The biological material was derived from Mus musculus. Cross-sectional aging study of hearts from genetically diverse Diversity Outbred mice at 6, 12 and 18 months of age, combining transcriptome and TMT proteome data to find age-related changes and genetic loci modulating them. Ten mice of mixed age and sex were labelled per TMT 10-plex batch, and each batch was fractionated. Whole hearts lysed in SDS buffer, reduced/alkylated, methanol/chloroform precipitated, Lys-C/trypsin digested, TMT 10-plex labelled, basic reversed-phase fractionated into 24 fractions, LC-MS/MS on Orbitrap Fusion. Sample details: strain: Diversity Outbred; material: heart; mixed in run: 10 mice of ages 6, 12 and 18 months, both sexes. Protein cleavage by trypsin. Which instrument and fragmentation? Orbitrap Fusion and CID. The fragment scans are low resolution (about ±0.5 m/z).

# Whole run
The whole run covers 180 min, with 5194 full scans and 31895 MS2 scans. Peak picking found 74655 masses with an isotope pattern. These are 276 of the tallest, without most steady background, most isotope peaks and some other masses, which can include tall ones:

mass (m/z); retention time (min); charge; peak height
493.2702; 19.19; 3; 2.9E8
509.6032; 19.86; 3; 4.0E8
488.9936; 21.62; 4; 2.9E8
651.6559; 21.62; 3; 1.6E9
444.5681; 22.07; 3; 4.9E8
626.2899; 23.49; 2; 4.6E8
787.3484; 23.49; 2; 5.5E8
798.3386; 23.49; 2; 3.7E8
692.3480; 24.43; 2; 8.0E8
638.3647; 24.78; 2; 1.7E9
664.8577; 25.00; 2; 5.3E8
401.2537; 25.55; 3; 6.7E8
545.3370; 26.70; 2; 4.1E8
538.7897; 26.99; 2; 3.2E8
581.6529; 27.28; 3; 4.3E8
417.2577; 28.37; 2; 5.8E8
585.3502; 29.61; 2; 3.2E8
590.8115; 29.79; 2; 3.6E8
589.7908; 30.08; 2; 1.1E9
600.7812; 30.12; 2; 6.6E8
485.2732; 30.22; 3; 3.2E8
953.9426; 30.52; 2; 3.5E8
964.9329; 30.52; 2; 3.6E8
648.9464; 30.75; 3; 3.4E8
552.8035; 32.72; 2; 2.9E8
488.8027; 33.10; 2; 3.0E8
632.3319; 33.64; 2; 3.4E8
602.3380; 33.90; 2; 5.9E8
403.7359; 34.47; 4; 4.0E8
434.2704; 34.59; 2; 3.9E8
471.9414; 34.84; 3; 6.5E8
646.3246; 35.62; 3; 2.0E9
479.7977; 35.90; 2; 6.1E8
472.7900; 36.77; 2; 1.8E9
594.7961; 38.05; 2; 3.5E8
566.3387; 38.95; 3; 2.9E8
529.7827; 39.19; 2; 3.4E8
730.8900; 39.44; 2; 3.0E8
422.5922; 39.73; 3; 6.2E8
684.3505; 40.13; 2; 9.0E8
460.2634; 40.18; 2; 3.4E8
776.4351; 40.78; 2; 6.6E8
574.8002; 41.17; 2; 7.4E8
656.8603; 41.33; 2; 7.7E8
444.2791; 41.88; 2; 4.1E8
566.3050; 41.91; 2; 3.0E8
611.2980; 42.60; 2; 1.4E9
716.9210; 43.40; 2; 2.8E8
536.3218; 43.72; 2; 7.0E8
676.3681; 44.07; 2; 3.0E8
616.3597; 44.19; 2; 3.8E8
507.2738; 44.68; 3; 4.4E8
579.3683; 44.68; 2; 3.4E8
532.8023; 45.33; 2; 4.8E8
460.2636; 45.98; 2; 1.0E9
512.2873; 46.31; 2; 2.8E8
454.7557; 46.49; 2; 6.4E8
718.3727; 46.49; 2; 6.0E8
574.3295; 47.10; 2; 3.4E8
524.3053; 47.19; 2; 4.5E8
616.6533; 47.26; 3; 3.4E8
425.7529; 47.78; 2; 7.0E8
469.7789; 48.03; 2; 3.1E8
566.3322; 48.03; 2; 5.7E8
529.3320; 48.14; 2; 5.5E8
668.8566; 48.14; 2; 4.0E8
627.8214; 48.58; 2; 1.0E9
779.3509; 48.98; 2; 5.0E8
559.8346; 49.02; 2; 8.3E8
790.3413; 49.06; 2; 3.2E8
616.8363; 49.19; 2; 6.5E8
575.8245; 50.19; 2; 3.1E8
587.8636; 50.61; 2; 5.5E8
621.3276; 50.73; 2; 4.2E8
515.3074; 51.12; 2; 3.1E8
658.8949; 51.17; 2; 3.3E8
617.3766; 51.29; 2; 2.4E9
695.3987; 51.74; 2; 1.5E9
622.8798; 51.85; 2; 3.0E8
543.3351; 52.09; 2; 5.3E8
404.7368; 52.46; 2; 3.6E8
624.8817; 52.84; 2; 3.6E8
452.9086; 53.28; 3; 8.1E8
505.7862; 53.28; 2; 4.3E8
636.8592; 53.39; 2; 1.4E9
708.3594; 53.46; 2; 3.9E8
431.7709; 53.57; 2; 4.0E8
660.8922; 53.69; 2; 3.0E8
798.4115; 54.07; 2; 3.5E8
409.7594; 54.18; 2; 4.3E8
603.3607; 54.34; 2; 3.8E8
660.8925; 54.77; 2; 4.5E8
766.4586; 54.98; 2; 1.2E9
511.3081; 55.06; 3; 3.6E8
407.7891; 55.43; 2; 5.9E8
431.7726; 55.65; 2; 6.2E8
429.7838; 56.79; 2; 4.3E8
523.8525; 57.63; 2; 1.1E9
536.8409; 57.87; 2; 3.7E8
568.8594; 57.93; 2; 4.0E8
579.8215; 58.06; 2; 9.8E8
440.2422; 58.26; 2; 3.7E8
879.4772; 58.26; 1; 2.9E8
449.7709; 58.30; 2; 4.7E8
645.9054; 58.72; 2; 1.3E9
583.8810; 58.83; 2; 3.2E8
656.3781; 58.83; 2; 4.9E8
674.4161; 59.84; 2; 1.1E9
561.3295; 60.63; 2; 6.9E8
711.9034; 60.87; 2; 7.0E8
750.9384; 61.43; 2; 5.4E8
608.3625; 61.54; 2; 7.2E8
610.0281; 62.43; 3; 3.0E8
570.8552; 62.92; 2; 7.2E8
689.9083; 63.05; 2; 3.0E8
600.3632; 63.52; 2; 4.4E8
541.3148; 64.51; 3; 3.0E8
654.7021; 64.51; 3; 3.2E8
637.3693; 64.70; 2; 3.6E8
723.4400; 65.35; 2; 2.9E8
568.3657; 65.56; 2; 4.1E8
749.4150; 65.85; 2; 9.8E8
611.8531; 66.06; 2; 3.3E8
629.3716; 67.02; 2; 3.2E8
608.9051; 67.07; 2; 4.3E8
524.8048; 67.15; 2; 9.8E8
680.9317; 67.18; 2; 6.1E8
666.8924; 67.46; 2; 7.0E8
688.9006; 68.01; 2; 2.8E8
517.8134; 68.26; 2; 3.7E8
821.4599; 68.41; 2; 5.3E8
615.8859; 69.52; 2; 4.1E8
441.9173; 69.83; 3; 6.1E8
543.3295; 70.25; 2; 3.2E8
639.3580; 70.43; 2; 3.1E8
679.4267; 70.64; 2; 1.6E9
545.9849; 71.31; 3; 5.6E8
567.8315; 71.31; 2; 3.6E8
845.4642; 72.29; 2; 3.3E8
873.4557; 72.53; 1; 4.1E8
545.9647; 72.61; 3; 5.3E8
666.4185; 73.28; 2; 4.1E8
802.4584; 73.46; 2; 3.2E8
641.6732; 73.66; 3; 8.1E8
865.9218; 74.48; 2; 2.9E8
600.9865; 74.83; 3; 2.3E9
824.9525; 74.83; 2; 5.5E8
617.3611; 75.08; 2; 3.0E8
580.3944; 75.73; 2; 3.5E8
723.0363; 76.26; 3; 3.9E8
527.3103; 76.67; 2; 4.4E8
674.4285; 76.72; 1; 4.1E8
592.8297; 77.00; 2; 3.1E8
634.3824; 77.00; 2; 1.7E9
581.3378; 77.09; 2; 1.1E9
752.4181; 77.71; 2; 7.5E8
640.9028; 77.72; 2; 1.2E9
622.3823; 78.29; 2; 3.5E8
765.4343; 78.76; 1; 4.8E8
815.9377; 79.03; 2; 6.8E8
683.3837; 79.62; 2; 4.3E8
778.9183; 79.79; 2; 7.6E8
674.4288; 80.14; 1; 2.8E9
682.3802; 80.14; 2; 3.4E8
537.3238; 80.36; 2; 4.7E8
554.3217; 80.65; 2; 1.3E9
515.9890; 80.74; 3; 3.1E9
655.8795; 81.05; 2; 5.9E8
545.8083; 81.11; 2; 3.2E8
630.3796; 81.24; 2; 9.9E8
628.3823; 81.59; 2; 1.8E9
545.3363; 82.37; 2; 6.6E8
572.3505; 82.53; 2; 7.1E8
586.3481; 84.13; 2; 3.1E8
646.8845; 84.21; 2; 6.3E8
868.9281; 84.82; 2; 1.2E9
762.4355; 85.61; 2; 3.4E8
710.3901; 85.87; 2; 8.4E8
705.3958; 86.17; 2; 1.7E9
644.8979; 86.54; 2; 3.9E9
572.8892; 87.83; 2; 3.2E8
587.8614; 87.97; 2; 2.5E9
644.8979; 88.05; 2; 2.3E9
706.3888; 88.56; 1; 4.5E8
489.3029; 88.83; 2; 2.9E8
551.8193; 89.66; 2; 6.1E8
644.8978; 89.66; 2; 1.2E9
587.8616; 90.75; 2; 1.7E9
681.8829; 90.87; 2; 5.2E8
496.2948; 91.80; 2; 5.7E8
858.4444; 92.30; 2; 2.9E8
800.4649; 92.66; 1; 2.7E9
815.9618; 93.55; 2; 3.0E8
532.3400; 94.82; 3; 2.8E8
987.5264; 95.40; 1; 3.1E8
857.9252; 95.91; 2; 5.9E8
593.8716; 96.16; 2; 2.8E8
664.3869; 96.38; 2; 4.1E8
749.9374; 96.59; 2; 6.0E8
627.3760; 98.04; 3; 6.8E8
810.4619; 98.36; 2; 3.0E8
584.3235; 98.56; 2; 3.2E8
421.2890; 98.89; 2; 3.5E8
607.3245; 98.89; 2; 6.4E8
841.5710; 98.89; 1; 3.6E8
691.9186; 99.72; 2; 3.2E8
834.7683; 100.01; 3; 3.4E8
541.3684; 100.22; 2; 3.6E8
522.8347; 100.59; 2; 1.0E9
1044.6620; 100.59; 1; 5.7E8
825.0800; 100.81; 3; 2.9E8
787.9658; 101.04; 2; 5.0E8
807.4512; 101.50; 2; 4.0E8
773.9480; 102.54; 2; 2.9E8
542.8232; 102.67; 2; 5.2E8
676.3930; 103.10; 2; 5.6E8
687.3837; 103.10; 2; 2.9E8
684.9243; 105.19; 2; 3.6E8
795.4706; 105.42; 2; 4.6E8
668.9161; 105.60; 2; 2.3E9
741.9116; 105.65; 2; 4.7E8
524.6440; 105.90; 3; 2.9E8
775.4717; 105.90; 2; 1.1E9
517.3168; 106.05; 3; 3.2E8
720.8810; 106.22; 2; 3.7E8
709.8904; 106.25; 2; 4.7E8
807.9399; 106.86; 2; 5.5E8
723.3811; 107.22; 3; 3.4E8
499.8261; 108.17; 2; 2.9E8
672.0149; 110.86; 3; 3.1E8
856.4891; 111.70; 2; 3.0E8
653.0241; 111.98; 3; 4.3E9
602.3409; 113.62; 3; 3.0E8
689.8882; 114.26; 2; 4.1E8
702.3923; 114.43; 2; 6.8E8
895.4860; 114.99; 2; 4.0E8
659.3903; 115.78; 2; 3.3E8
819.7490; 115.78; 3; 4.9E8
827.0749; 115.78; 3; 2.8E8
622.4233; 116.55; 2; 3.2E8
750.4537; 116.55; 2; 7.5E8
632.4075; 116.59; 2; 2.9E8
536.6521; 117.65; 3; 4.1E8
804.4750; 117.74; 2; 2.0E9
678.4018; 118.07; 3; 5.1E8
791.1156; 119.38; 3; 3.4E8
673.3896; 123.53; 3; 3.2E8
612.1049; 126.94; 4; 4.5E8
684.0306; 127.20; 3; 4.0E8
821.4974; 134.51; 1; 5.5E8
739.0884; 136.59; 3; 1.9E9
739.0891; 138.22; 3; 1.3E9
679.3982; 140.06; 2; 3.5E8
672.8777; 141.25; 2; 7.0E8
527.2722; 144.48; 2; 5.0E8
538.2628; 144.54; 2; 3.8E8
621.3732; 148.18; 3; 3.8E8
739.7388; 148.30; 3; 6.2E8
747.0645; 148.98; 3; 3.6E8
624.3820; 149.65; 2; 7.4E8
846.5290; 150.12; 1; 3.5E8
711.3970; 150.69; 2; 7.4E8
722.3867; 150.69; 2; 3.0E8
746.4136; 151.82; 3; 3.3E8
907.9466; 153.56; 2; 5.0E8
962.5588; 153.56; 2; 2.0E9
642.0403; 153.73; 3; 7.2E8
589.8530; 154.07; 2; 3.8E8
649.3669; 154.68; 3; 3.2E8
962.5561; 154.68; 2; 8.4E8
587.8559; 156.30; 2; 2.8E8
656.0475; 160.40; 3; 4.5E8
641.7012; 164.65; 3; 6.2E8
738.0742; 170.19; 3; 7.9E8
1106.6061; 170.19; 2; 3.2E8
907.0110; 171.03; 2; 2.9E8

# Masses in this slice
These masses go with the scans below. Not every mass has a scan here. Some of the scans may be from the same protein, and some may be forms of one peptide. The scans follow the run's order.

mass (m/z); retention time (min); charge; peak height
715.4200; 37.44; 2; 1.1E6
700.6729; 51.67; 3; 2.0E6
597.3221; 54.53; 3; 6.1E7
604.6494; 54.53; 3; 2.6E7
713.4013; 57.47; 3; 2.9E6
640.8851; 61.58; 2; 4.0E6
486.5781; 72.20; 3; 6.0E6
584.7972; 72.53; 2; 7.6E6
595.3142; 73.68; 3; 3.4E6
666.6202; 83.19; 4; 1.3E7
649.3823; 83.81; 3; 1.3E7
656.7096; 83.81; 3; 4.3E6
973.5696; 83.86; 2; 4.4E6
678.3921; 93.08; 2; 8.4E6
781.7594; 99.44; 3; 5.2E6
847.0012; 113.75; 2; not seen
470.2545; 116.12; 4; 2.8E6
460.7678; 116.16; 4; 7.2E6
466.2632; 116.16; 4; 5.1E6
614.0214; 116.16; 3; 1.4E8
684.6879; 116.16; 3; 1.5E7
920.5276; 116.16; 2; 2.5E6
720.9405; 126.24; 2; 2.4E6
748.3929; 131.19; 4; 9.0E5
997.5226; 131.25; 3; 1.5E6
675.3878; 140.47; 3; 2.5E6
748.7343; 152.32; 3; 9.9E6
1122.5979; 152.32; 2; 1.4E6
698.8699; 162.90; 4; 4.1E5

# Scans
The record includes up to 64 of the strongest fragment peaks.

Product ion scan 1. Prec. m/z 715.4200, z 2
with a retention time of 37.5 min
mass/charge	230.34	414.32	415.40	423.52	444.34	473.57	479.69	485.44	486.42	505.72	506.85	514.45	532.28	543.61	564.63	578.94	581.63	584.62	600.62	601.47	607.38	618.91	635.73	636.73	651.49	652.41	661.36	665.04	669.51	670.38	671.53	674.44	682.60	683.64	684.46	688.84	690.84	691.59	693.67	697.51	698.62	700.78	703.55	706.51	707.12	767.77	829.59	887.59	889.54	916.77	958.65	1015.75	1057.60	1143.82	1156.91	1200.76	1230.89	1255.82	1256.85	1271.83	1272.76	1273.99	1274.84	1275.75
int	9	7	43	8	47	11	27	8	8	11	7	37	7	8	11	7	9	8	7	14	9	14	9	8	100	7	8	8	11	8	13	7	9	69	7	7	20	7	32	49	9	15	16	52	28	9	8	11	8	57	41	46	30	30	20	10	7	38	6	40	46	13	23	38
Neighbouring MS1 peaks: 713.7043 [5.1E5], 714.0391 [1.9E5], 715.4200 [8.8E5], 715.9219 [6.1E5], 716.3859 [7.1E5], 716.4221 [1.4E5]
Fragment assignments:
y5: 543.61
y8 +TNA: 829.59
y9 +S: 916.77
y10 +V: 1015.75
y11 +Q: 1143.82
b2 +(+229.16)-GQ: 415.40
b3 +V: 514.45
b4 +S: 601.47
b7 +TNA: 887.59
b8 +A: 958.65
b9 +V: 1057.60
b10 +V: 1156.91
b11 +V: 1255.82
a3: 486.42
a5: 674.44
p-H2O++: 706.51
b11 iso1: 1256.85
Possible identities:
- (+229.16)-GQVSTNAAVVVR (confidence 99%)

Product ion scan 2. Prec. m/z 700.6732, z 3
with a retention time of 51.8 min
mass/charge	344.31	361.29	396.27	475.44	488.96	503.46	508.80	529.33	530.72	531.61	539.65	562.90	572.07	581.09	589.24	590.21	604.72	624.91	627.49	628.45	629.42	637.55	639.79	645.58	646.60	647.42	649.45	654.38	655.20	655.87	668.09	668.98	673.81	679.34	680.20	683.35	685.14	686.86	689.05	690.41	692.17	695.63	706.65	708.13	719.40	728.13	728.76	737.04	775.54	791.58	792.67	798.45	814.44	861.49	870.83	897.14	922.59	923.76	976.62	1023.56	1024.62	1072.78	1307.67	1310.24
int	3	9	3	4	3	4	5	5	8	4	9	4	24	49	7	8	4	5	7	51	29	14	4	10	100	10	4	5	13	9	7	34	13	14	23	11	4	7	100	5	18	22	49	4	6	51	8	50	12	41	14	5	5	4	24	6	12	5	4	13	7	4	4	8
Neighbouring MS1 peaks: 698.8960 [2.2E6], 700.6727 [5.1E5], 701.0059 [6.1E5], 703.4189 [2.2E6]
Fragment assignments:
y3 +ADR: 361.29
y7: 791.58
y7++: 396.27
y8 +M: 922.59
y9 +T: 1023.56
y10++ +T: 562.90
b3 +(+229.16)-ANN: 529.33
b5 +VM(+15.99): 775.54
b8 +SGG: 976.62
b9++ +T: 539.65
b15++: 870.83
y3-NH3: 344.31
y9-H2O++: 503.46
y13-H2O: 1307.67
y13-H2O++: 654.38
b10-H2O++: 581.09
b11-H2O++: 646.60
b15-H2O++: 861.49
b16-H2O++: 897.14
y6 or b4: 628.45
b11++ or y13-NH3++: 655.20
b12-H2O++ or y14-H2O++: 728.13
y14++ or b12++: 737.04
y7 iso1: 792.67
y8 iso1: 923.76
y9 iso1: 1024.62
Possible identities:
- (+229.16)-ANNVM(+15.99)SGGTTMYPGIADR (confidence 99%)

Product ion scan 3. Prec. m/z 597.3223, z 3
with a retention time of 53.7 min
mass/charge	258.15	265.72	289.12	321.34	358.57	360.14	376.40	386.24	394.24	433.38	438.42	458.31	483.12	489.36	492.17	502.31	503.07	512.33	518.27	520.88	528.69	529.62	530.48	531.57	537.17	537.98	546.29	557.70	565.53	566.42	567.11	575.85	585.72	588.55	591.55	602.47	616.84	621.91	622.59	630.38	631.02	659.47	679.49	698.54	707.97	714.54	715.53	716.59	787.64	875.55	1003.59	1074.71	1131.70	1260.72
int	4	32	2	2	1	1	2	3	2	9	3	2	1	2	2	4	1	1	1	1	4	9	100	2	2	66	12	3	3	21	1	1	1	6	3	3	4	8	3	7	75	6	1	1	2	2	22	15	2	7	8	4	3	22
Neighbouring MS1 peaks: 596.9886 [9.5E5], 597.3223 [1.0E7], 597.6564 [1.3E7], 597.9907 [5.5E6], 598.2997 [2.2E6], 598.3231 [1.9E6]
Fragment assignments:
y1 +K(+229.16): 376.40
y2 +G: 433.38
y3 +P: 530.48
y3++: 265.72
y4 +E: 659.47
y6 +AG: 787.64
b3 +(+229.16)-DGS: 489.36
b4 +L: 602.47
b5 +I: 715.53
b6 +C(+57.02): 875.55
b6++: 438.42
b7 +Q: 1003.59
b7++: 502.31
b8 +A: 1074.71
b8++: 537.98
b9 +G: 1131.70
b9++: 566.42
b10 +E: 1260.72
b10++: 631.02
y12-H2O++: 714.54
b10-H2O++: 621.91
p-H2O+++: 591.55
y3 iso1: 531.57
Possible identities:
- (+229.16)-DGSLIC(+57.02)QAGEPGK(+229.16) (confidence 99%)

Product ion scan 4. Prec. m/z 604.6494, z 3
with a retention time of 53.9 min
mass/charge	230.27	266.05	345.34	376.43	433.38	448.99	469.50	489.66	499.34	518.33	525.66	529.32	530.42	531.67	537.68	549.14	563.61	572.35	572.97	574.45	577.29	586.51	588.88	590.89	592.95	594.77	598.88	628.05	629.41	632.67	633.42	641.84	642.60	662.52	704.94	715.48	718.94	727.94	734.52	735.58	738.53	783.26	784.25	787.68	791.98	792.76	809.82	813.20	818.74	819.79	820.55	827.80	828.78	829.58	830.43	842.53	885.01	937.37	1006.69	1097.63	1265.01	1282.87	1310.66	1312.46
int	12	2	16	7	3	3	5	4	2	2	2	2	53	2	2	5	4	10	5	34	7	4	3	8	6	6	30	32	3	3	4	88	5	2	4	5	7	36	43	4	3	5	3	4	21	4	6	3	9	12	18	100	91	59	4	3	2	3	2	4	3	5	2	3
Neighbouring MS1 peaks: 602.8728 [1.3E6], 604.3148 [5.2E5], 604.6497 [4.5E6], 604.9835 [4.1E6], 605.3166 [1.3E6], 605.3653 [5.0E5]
Against scan 3, this peptide measures about 21.98 Da heavier. Shared peaks include scan 3's b5, y1, y2 and y3. Shifted by that mass, divided by the ion's charge: that scan's b10 to 1282.87, b10++ to 641.84.
Fragment assignments:
y1 +K(+229.16): 376.43
y2 +G: 433.38
y3 +P: 530.42
y5 +GE(+21.98): 738.53
y7++ +QA: 469.50
y8 +C(+57.02): 1097.63
y10++ +LI: 662.52
y12++ +GS: 734.52
b1 +(+229.16)-D: 345.34
b5: 715.48
b10: 1282.87
b10++: 641.84
b12++ +PG: 718.94
a4: 574.45
p-H2O+++: 598.88
Possible identities:
- (+229.16)-DGSLIC(+57.02)QAGEPGK(+229.16) with a sodium ion in place of a proton (+21.982 Da) (unlocalised) (confidence 90%)

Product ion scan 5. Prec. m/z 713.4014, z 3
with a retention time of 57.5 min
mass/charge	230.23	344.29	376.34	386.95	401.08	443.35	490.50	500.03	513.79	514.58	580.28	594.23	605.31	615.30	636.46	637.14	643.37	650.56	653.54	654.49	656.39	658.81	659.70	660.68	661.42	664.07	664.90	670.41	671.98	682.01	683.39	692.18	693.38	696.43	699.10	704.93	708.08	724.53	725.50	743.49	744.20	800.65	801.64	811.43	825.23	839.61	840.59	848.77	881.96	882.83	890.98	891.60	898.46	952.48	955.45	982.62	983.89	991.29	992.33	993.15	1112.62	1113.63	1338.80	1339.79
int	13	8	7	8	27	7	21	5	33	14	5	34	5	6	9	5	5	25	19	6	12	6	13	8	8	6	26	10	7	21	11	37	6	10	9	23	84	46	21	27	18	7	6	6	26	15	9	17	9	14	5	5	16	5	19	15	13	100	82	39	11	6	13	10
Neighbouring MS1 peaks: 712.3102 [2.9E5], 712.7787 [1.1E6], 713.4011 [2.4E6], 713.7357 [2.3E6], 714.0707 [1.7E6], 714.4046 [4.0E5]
Fragment assignments:
y1 +K(+229.16): 376.34
y2 +N: 490.50
y3 +Y: 653.54
y4 +A: 724.53
y5 +D: 839.61
y6 +L: 952.48
y7 +C(+57.02): 1112.62
y9 +PE: 1338.80
y10++ +K(+229.16): 848.77
y11++ +V: 898.46
b1 +(+229.16)-N: 344.29
b2 +V: 443.35
b3 +K(+229.16): 800.65
b3++: 401.08
b5++ +PE: 513.79
b6++ +C(+57.02): 594.23
b7++ +L: 650.56
b8++ +D: 708.08
b9++ +A: 743.49
b10++ +Y: 825.23
b11++ +N: 881.96
y3-NH3: 636.46
b8-H2O++: 699.10
y3 iso1: 654.49
y4 iso1: 725.50
y5 iso1: 840.59
y7 iso1: 1113.63
y9 iso1: 1339.79
Possible identities:
- (+229.16)-NVK(+229.16)PEC(+57.02)LDAYNK(+229.16) (confidence 99%)

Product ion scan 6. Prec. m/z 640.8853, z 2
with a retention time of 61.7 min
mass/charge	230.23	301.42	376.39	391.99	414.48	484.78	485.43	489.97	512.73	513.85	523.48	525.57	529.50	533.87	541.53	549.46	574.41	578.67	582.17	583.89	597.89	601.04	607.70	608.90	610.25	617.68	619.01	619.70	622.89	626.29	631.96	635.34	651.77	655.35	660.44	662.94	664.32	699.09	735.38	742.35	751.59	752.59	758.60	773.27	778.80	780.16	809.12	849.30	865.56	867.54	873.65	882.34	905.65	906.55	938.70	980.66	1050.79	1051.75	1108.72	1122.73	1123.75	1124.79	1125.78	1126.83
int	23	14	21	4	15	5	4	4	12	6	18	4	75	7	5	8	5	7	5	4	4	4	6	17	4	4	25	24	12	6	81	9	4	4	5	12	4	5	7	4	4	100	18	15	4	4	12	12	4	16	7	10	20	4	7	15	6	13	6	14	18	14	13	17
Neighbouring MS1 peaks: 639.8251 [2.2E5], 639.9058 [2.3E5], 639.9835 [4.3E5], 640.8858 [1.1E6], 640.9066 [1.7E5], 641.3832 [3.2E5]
Fragment assignments:
y1 +K(+229.16): 376.39
y2 +F: 523.48
y4 +TQ: 752.59
y5 +D: 867.54
y6 +L: 980.66
b1 +(+229.16)-A: 301.42
b2 +L: 414.48
b3 +D: 529.50
b5 +TQ: 758.60
b6 +F: 905.65
p-H2O++: 631.96
b6 iso1: 906.55
Possible identities:
- (+229.16)-ALDTQFK(+229.16) (confidence 98%)

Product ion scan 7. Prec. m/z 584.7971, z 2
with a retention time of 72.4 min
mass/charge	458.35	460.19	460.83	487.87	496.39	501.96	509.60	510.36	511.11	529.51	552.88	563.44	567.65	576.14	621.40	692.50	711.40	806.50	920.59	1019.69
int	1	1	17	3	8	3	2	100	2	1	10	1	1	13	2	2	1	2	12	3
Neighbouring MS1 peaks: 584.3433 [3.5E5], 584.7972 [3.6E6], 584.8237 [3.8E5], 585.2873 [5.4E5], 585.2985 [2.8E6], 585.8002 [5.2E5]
Fragment assignments:
b2 +(+229.16)-DL: 458.35
b3 +Y: 621.40
b4 +A: 692.50
b6 +NN: 920.59
b7 +V: 1019.69
p-H2O++: 576.14
Possible identities:
- (+229.16)-DLYANNVM (confidence 90%)

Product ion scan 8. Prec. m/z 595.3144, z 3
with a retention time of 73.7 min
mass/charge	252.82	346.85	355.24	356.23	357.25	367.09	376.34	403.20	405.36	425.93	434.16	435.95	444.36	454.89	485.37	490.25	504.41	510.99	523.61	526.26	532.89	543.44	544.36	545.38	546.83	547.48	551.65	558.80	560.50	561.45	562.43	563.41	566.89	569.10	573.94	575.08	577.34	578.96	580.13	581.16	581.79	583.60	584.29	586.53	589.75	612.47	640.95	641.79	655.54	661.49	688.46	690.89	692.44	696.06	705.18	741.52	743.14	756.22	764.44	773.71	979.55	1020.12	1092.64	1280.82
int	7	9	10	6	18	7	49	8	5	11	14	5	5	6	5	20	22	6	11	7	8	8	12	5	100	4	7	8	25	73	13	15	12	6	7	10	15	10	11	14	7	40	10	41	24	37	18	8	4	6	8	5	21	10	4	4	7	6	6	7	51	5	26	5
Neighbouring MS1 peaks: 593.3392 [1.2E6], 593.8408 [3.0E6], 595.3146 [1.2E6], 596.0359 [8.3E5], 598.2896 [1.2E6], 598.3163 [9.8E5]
Fragment assignments:
y1 +K(+229.16): 376.34
y2 +Q: 504.41
y2++: 252.82
y3 +G: 561.45
y4 +M: 692.44
y4++: 346.85
b5++: 425.93
b6 +E: 979.55
b6++: 490.25
b7 +L: 1092.64
b7++: 546.83
b8++ +M: 612.47
b9 +G: 1280.82
b9++: 640.95
y3-H2O: 543.44
y3-NH3: 544.36
b10-H2O++: 696.06
p-H2O+++: 589.75
y3-NH3 iso1: 545.38
y3 iso1: 562.43
Possible identities:
- (+229.16)-QAEYEELMGQK(+229.16) (confidence 99%)

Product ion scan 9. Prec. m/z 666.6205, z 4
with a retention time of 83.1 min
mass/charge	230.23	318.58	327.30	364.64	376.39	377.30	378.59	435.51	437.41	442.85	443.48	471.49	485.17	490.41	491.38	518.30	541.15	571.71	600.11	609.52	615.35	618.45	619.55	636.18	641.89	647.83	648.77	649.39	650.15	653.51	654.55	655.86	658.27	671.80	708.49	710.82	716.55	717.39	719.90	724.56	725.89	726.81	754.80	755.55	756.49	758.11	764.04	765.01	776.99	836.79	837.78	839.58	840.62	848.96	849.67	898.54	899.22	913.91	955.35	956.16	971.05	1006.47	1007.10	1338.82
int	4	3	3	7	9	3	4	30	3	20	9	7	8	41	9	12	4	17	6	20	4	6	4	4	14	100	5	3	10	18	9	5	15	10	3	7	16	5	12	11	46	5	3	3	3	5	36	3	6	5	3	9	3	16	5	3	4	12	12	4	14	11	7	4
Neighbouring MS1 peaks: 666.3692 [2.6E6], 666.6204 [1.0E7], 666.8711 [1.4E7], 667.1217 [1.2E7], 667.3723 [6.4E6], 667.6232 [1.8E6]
Against scan 5, this peptide measures about 525.27 Da heavier. Recurring here: that scan's y1, y2, y3, y4, y5, y9 and y10++. Shifted by that mass, divided by the ion's charge: scan 5's b9++ to 1006.47 (b13++ here).
Fragment assignments:
y1 +K(+229.16): 376.39
y2 +N: 490.41
y3 +Y: 653.51
y3++: 327.30
y4 +A: 724.56
y5 +D: 839.58
y9: 1338.82
y10++ +K(+229.16): 848.96
y12++ +NV: 955.35
b2 +(+229.16)-LQ: 471.49
b3 +F: 618.45
b4 +H: 755.55
b5++ +N: 435.51
b9+++: 518.30
b10+++ +C(+57.02): 571.71
b12+++ +LD: 647.83
b13++ +A: 1006.47
a2: 443.48
b14+++ or y14-H2O+++: 725.89
y1 iso1: 377.30
y2 iso1: 491.38
y3 iso1: 654.55
y5 iso1: 840.62
Possible identities:
- (+229.16)-LQFHNVK(+229.16)PEC(+57.02)LDAYNK(+229.16) (confidence 99%)

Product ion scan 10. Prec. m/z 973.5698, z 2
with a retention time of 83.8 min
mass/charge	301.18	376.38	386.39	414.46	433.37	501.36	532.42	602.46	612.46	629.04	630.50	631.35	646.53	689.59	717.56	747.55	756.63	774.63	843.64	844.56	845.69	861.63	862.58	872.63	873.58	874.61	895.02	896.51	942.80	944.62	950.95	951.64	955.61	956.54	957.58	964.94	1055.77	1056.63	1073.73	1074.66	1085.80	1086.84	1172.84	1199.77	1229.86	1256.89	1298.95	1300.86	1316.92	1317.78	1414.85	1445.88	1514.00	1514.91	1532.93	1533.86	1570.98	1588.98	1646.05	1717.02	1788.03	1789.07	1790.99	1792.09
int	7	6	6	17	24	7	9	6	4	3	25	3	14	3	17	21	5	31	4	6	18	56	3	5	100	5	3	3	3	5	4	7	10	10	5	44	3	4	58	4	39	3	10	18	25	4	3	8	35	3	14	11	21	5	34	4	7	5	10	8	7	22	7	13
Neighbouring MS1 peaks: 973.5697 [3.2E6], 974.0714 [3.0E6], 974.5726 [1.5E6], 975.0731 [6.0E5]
Fragment assignments:
y1 +K(+229.16): 376.38
y2 +G: 433.37
y3 +V: 532.42
y4 +N: 646.53
y5 +T: 747.55
y6 +N: 861.63
y8 +VI: 1073.73
y9 +V: 1172.84
y10 +G: 1229.86
y11 +S: 1316.92
y12 +E: 1445.88
y13 +S: 1532.93
y14 +I: 1646.05
b1 +(+229.16)-A: 301.18
b2 +I: 414.46
b3 +S: 501.36
b4 +E: 630.50
b5 +S: 717.56
b6 +G: 774.63
b7 +V: 873.58
b9 +VI: 1085.80
b10 +N: 1199.77
b11 +T: 1300.86
b12 +N: 1414.85
b13 +V: 1514.00
b14 +G: 1570.98
y6-H2O: 843.64
y6-NH3: 844.56
y8-H2O: 1055.77
y11-H2O: 1298.95
b4-H2O: 612.46
b6-H2O: 756.63
b8-NH3: 955.61
a2: 386.39
a4: 602.46
a5: 689.59
a7: 845.69
a8: 944.62
p-H2O++: 964.94
b4 iso1: 631.35
y6 iso1: 862.58
b7 iso1: 874.61
y8 iso1: 1074.66
b9 iso1: 1086.84
y11 iso1: 1317.78
y13 iso1: 1533.86
Possible identities:
- (+229.16)-AISESGVVINTNVGK(+229.16) (confidence 99%)

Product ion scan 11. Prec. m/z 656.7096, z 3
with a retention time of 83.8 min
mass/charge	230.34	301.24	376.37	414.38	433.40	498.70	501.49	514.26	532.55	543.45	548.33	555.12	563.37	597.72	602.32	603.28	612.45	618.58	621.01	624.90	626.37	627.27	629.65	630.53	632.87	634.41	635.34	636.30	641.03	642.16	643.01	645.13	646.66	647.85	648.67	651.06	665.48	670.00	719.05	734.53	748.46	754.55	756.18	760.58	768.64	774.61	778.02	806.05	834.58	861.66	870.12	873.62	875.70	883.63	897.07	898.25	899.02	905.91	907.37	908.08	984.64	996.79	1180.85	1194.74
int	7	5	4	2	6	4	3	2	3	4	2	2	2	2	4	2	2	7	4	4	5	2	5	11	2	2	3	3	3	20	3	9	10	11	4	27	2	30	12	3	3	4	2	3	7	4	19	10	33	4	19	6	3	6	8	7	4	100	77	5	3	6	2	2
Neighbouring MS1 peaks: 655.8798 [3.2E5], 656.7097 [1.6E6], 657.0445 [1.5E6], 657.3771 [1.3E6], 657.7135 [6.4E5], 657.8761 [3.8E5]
Fragment assignments: -
Possible identities: unknown

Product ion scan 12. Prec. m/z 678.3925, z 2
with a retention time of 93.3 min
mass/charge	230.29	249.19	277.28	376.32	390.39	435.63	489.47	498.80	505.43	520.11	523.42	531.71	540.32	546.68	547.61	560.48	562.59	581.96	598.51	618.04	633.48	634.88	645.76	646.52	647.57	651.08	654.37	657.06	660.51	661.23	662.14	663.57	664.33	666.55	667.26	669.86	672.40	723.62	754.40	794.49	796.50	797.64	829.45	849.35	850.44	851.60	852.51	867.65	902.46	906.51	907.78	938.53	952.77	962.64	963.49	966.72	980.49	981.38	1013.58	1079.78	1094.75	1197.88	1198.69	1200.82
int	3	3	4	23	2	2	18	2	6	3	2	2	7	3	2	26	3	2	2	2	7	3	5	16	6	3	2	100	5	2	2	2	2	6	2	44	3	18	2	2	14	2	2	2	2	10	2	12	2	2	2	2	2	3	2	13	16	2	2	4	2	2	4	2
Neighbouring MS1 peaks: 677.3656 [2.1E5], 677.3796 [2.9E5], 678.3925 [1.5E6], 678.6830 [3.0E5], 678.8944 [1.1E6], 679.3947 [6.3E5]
Fragment assignments:
y1 +K(+229.16): 376.32
y2 +L: 489.47
y3 +A: 560.48
y4 +Y: 723.62
y5 +Q: 851.60
y6 +D: 966.72
y7 +L: 1079.78
b2 +YL: 277.28
b3 +L: 390.39
b4 +D: 505.43
b5 +Q: 633.48
b6 +Y: 796.50
b7 +A: 867.65
b8 +L: 980.49
b8-H2O: 962.64
a2: 249.19
p-H2O++: 669.86
b6 iso1: 797.64
y5 iso1: 852.51
b8-H2O iso1: 963.49
b8 iso1: 981.38
Possible identities:
- YLLDQYALK(+229.16) (confidence 99%)

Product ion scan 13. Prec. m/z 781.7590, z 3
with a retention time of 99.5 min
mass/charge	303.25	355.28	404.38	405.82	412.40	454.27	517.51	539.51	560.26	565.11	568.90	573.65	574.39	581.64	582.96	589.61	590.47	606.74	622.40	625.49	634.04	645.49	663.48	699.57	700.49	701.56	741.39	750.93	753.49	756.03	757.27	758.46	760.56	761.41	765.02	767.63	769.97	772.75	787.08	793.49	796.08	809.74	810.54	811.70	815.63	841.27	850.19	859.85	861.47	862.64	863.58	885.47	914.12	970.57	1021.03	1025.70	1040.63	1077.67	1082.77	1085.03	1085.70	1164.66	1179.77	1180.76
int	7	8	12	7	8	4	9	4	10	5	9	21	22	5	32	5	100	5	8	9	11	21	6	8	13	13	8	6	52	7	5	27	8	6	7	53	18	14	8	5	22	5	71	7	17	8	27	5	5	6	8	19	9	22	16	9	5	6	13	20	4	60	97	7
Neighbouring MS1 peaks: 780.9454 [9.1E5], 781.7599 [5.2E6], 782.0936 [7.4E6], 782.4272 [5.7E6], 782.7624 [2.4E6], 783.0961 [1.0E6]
Fragment assignments:
y3 +GAR: 303.25
y4 +T: 404.38
y5 +L: 517.51
y6 +G: 574.39
y7 +A: 645.49
y8 +I: 758.46
y9 +G: 815.63
y11 +PL: 1025.70
y12 +G: 1082.77
y13 +P: 1179.77
y13++: 590.47
y14++ +S: 634.04
y17++ +PP(+15.99)G: 767.63
y18++ +G: 796.08
b5: 625.49
b6 +Q: 753.49
b7 +G: 810.54
b10 +PP(+15.99)G: 1077.67
b11 +S: 1164.66
b11++: 582.96
b15++: 765.02
b17++ +GI: 850.19
b18++ +A: 885.47
b19++ +G: 914.12
b20++ +L: 970.57
b23++ +TGA: 1085.03
y18-H2O++: 787.08
b12-H2O++: 622.40
b14-H2O++: 699.57
b15-H2O++: 756.03
b22-H2O++: 1040.63
b7 iso1: 811.70
y13 iso1: 1180.76
Possible identities:
- (+229.16)-GPP(+15.99)GAQGPP(+15.99)GSPGPLGIAGLTGAR (confidence 65%)

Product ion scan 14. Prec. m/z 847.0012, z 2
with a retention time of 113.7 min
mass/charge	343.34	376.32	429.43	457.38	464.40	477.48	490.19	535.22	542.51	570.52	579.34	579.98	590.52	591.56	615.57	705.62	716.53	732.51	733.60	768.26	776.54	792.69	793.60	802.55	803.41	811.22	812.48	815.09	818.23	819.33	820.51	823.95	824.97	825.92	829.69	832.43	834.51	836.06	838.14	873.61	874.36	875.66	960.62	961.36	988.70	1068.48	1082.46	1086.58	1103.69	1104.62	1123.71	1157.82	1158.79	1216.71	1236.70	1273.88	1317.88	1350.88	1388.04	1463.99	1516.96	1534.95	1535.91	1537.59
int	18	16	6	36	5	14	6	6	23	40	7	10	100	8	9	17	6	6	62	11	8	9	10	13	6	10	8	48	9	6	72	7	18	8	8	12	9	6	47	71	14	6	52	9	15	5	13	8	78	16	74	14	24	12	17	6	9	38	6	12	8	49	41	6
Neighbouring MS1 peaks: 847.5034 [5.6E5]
Fragment assignments:
y1 +K(+229.16): 376.32
y2 +T: 477.48
y3 +L: 590.52
y5 +AD: 776.54
y6 +P: 873.61
y7 +S: 960.62
y8 +Y: 1123.71
y9 +I: 1236.70
y10 +N: 1350.88
b1 +(+229.16)-L: 343.34
b2 +N: 457.38
b3 +I: 570.52
b4 +Y: 733.60
b5 +S: 820.51
b7 +PA: 988.70
b8 +D: 1103.69
b9 +L: 1216.71
b10 +T: 1317.88
b4-NH3: 716.53
b5-H2O: 802.55
b8-NH3: 1086.58
a2: 429.43
a3: 542.51
y4 or a4: 705.62
p-H2O++: 838.14
y3 iso1: 591.56
b5-H2O iso1: 803.41
b8 iso1: 1104.62
Possible identities:
- (+229.16)-LNIYSPADLTK(+229.16) (confidence 99%)

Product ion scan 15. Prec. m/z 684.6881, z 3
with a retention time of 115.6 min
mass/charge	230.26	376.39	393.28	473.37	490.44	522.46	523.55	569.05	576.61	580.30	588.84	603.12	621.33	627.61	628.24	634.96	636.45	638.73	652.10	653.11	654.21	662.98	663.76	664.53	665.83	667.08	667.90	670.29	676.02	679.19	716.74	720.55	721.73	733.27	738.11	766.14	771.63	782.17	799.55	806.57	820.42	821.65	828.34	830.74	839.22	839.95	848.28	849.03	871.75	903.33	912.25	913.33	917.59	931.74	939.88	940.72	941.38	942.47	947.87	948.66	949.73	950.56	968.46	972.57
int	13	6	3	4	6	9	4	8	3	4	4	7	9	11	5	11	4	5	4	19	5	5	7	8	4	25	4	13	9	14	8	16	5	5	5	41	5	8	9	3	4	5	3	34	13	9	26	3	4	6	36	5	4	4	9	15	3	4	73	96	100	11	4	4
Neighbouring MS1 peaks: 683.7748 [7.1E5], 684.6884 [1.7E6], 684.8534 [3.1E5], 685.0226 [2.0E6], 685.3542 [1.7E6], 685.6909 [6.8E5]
Fragment assignments:
y1 +K(+229.16): 376.39
y2 +N: 490.44
y3 +M: 621.33
y4 +V: 720.55
y5 +E(+21.98): 871.75
y6 +T: 972.57
y9++ +PAL: 627.61
y12++ +GGY: 766.14
y13++ +E: 830.74
b1 +(+229.16)-Y: 393.28
b2 +E: 522.46
b4 +GG: 636.45
b5 +Y: 799.55
b10++: 667.08
b11++ +V: 716.74
b12++ +M: 782.17
b13++ +N: 839.22
y2-NH3: 473.37
b2 iso1: 523.55
y4 iso1: 721.73
Possible identities:
- (+229.16)-YEGGYPALTEVMNK(+229.16), carrying a sodium ion in place of a proton (+21.982 Da) at an undetermined site (confidence 90%)

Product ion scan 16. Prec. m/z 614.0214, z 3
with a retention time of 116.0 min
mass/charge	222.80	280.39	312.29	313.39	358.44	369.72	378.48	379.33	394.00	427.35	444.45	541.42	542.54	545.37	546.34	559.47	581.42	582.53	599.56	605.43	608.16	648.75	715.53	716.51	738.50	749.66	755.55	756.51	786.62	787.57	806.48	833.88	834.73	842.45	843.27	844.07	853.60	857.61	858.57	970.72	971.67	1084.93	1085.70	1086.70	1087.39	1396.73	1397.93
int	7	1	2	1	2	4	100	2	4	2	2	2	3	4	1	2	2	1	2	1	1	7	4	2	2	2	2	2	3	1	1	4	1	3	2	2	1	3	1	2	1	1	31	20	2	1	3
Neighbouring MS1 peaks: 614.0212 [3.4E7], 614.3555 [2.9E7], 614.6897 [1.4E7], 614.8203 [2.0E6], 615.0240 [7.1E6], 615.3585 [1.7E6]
Fragment assignments:
y3++ +LRR: 222.80
y6 +PVD: 755.55
y6++: 378.48
y12++: 648.75
b3 +(+229.16)-ISD: 545.37
b5 +AV: 715.53
b6 +A: 786.62
b6++: 394.00
b7 +A: 857.61
b9 +LD: 1085.70
b14++: 833.88
y4-NH3: 542.54
y6-NH3: 738.50
b3 iso1: 546.34
b5 iso1: 716.51
b6 iso1: 787.57
b7 iso1: 858.57
b9 iso1: 1086.70
Possible identities:
- (+229.16)-ISDAVAALDPVDLRR (confidence 99%)

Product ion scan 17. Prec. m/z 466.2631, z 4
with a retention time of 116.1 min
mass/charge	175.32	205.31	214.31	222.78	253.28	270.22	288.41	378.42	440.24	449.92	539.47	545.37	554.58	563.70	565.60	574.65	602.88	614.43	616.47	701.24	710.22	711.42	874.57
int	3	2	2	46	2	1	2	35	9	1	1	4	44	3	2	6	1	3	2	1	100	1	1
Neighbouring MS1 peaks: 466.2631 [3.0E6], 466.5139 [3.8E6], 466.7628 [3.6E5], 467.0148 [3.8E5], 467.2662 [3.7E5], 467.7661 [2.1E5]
Fragment assignments:
y1 +R: 175.32
y3++ +LR: 222.78
y6++ +PVD: 378.42
y10++: 574.65
y12+++ +AV: 440.24
b3 +(+229.16)-ISD: 545.37
b4 +A: 616.47
b9++: 554.58
b12++ +PVD: 710.22
Possible identities:
- (+229.16)-ISDAVAALDPVDLRR, carrying a sodium ion in place of a proton (+21.982 Da) at an undetermined site (confidence 40%)

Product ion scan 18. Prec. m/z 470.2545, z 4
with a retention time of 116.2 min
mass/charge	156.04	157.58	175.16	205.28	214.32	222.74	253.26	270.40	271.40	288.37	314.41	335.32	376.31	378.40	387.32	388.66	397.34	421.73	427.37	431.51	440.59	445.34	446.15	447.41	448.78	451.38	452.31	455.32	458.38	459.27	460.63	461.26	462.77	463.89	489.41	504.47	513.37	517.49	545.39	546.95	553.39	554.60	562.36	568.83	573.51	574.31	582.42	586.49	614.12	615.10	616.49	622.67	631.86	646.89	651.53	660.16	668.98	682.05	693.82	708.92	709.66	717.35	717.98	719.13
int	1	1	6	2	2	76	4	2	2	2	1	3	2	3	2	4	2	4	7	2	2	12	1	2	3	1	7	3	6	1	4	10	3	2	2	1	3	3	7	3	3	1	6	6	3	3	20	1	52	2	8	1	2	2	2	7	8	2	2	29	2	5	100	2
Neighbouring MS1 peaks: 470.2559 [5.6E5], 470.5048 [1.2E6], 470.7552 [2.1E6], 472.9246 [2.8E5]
Fragment assignments:
y1 +R: 175.16
y3++ +LR: 222.74
y9++: 546.95
y10++ +A: 582.42
y11++ +V: 631.86
y12+++ +A: 445.34
b3 +(+229.16)-ISD: 545.39
b4 +A: 616.49
b12++: 717.98
b12-H2O++: 708.92
Possible identities:
- (+229.16)-ISDAVAALDPVDLRR and a calcium ion in place of two protons (+37.947 Da), position not fixed by the fragments (confidence 90%)

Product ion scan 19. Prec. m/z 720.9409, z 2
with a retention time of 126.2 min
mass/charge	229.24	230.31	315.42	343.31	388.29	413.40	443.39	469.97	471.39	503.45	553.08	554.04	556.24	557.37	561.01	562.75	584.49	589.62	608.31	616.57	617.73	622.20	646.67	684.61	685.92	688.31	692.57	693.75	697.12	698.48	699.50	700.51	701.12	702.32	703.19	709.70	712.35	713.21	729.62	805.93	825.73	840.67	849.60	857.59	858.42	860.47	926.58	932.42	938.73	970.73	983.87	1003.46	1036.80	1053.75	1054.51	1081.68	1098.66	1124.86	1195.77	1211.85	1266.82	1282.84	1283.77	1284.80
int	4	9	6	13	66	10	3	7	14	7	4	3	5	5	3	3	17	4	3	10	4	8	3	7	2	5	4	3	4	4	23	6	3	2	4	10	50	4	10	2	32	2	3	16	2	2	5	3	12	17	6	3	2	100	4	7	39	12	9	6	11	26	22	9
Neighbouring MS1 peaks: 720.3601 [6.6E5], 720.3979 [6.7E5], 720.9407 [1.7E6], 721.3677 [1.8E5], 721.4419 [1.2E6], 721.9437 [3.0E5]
Fragment assignments:
y4: 388.29
y5 +D: 503.45
y6 +L: 616.57
y7 +L: 729.62
y8 +Q: 857.59
y9 +L: 970.73
y10 +Q: 1098.66
b1 +(+229.16)-L: 343.31
b2 +Q: 471.39
b3 +L: 584.49
b5 +QL: 825.73
b6 +L: 938.73
b7 +D: 1053.75
b8 +A: 1124.86
b9 +A: 1195.77
b10 +A: 1266.82
y2-NH3: 229.24
y10-NH3: 1081.68
b7-NH3: 1036.80
a1: 315.42
a2: 443.39
a4: 684.61
p-H2O++: 712.35
y6 iso1: 617.73
y8 iso1: 858.42
Possible identities:
- (+229.16)-LQLQLLDAAAR (confidence 99%)

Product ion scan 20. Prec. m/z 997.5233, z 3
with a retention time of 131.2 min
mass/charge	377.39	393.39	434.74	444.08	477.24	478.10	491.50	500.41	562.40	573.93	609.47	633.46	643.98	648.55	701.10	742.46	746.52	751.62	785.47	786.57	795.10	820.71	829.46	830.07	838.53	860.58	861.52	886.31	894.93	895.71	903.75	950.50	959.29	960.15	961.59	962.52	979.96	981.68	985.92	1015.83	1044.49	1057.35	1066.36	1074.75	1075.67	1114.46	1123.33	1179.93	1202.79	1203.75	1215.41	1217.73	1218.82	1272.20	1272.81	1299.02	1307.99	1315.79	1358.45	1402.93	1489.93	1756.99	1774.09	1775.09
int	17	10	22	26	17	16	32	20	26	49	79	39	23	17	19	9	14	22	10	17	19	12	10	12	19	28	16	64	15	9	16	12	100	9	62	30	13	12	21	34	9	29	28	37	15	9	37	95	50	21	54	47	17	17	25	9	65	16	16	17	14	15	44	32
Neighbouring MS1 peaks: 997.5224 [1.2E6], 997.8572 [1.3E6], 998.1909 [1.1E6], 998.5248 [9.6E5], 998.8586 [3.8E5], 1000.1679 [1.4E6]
Fragment assignments:
y5: 562.40
y6 +A: 633.46
y7 +I: 746.52
y8 +N: 860.58
y9 +T: 961.59
y10 +I: 1074.75
y11 +Q: 1202.79
y12 +L: 1315.79
y13 +S: 1402.93
y14 +S: 1489.93
y17 +S(-18.01)NT: 1774.09
b4: 648.55
b5 +H: 785.47
b5++: 393.39
b6++ +T: 444.08
b7++ +I: 500.41
b8++ +F: 573.93
b9 +A: 1217.73
b9++: 609.47
b10++ +S(-18.01): 643.98
b11++ +N: 701.10
b12++ +T: 751.62
b13++ +S: 795.10
b14++ +S: 838.53
b15++ +L: 894.93
b16++ +Q: 959.29
b17++ +I: 1015.83
b18++ +T: 1066.36
b19++ +N: 1123.33
b20++ +I: 1179.93
b21++ +A: 1215.41
b24++ +NAT: 1358.45
y17-NH3: 1756.99
b7-H2O: 981.68
b18-H2O++: 1057.35
a3: 491.50
b1 or y3: 377.39
y24++ or b22++: 1272.20
b23-H2O++ or y25-H2O++: 1299.02
y25++ or b23++: 1307.99
y8 iso1: 861.52
y9 iso1: 962.52
y10 iso1: 1075.67
y11 iso1: 1203.75
b9 iso1: 1218.82
y17 iso1: 1775.09
Possible identities:
- (+229.16)-FAAEHTIFAS(-18.01)NTSSLQITNIANATTR (confidence 90%)

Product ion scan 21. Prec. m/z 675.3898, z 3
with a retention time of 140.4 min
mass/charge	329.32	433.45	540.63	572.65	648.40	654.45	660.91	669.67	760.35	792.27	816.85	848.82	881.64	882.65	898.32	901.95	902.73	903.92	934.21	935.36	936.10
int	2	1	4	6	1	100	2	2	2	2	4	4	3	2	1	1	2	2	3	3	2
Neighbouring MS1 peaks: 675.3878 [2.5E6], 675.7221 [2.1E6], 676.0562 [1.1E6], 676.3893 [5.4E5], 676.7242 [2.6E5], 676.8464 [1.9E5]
Fragment assignments: -
Possible identities: none found

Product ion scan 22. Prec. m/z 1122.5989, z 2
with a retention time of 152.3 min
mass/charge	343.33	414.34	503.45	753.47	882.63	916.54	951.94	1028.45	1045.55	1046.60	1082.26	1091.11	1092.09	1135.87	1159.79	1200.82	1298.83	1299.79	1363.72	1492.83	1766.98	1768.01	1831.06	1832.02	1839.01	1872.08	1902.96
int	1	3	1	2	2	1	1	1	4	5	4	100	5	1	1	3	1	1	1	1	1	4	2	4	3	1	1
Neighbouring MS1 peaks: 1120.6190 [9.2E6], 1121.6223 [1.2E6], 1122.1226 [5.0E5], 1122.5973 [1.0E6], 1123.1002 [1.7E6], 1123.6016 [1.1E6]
Fragment assignments:
y9: 1045.55
b1 +(+229.16)-I: 343.33
b2 +A: 414.34
b6: 882.63
Possible identities:
- (+229.16)-IAPLEEGM(+15.99)LPFNLAEAQR (confidence 90%)

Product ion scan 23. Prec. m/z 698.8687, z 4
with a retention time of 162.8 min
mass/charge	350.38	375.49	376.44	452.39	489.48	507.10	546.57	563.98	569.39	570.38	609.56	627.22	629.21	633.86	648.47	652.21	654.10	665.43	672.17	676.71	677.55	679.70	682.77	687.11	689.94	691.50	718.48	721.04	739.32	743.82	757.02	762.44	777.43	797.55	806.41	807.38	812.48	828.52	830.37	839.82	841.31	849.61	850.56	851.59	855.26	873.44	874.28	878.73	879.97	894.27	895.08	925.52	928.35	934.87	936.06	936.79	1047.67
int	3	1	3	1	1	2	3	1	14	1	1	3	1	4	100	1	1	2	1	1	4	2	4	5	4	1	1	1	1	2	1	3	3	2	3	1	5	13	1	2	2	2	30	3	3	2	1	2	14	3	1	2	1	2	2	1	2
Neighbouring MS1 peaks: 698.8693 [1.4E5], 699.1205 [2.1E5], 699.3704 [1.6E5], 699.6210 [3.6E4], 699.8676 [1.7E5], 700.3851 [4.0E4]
Fragment assignments:
y1 +K(+229.16): 376.44
y3 +GI: 546.57
y4 +M: 677.55
y5 +E(+21.98): 828.52
y8++ +VLP: 569.39
y12++: 812.48
b4: 648.47
b6 +SD: 850.56
b6 iso1: 851.59
Possible identities:
- (+229.16)-FSIASDYRLEEDVLPEMGIK(+229.16) with a sodium ion in place of a proton (+21.982 Da) (unlocalised) (confidence 90%)

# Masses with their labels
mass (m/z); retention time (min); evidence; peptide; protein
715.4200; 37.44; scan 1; (+229.16)-GQVSTNAAVVVR; Myom2
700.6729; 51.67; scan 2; (+229.16)-ANNVM(+15.99)SGGTTMYPGIADR; Acta1
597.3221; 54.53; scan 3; (+229.16)-DGSLIC(+57.02)QAGEPGK(+229.16); Myom2
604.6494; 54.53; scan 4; (+229.16)-DGSLIC(+57.02)QAGEPGK(+229.16) with a sodium ion in place of a proton (+21.982 Da); the site is not settled; Myom2
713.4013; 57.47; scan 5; (+229.16)-NVK(+229.16)PEC(+57.02)LDAYNK(+229.16); Nipsnap2
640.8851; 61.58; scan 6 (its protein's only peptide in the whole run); (+229.16)-ALDTQFK(+229.16); Smco1 (rests on one peptide)
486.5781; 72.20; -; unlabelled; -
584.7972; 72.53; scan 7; (+229.16)-DLYANNVM; Acta1
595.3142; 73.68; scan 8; (+229.16)-QAEYEELMGQK(+229.16); Gripap1
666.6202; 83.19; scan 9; (+229.16)-LQFHNVK(+229.16)PEC(+57.02)LDAYNK(+229.16); Nipsnap2
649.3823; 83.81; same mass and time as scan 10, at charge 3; (+229.16)-AISESGVVINTNVGK(+229.16); Ces1c
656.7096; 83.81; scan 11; unlabelled; -
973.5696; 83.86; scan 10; (+229.16)-AISESGVVINTNVGK(+229.16); Ces1c
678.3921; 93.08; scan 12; YLLDQYALK(+229.16); Myom2
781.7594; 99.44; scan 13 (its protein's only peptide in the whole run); (+229.16)-GPP(+15.99)GAQGPP(+15.99)GSPGPLGIAGLTGAR (uncertain); Col3a1, if the peptide is right (rests on one peptide)
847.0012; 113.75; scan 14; (+229.16)-LNIYSPADLTK(+229.16); Ces1c
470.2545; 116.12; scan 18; (+229.16)-ISDAVAALDPVDLRR with a calcium ion in place of two protons (+37.947 Da) (unlocalised); Myom2
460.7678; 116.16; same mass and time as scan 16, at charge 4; (+229.16)-ISDAVAALDPVDLRR; Myom2
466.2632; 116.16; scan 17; (+229.16)-ISDAVAALDPVDLRR with a sodium ion in place of a proton (+21.982 Da); the site is not settled (only a guess); Myom2, if the peptide is right
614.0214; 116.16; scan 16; (+229.16)-ISDAVAALDPVDLRR; Myom2
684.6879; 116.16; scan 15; (+229.16)-YEGGYPALTEVMNK(+229.16) and a sodium ion in place of a proton (+21.982 Da), position not fixed by the fragments; Nipsnap2
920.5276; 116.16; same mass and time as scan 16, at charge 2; (+229.16)-ISDAVAALDPVDLRR; Myom2
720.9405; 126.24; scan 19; (+229.16)-LQLQLLDAAAR; Dtymk
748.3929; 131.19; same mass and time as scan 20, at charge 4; (+229.16)-FAAEHTIFAS(-18.01)NTSSLQITNIANATTR; Hadh
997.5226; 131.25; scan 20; (+229.16)-FAAEHTIFAS(-18.01)NTSSLQITNIANATTR; Hadh
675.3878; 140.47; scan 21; unlabelled; -
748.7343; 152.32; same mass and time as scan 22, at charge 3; (+229.16)-IAPLEEGM(+15.99)LPFNLAEAQR; Slc25a13
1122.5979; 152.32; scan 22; (+229.16)-IAPLEEGM(+15.99)LPFNLAEAQR; Slc25a13
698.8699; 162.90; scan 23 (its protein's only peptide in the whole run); (+229.16)-FSIASDYRLEEDVLPEMGIK(+229.16) with a sodium ion in place of a proton (+21.982 Da) (unlocalised); Serpina3k (rests on one peptide)

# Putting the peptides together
- Scans 1, 3, 4, 12, 16 and 18: 4 peptides of Myomesin 2 (Myom2, Q14BI5). These scans cover residues 27-35, 190-202, 236-247 and 471-485 of its 1463 residues. Scan 17 may belong here too.
- Scans 2 and 7: 2 peptides of Actin, alpha skeletal muscle (Acta1, P68134). These scans cover residues 294-314 of its 377 residues.
- Scans 5, 9 and 15: 3 peptides of Protein NipSnap homolog 2 (Nipsnap2, O55126). These scans cover residues 71-86 and 125-138 of its 281 residues.
- Scans 10 and 14: 2 peptides of Carboxylesterase 1C (Ces1c, P23953). These scans cover residues 119-129 and 243-257 of its 554 residues.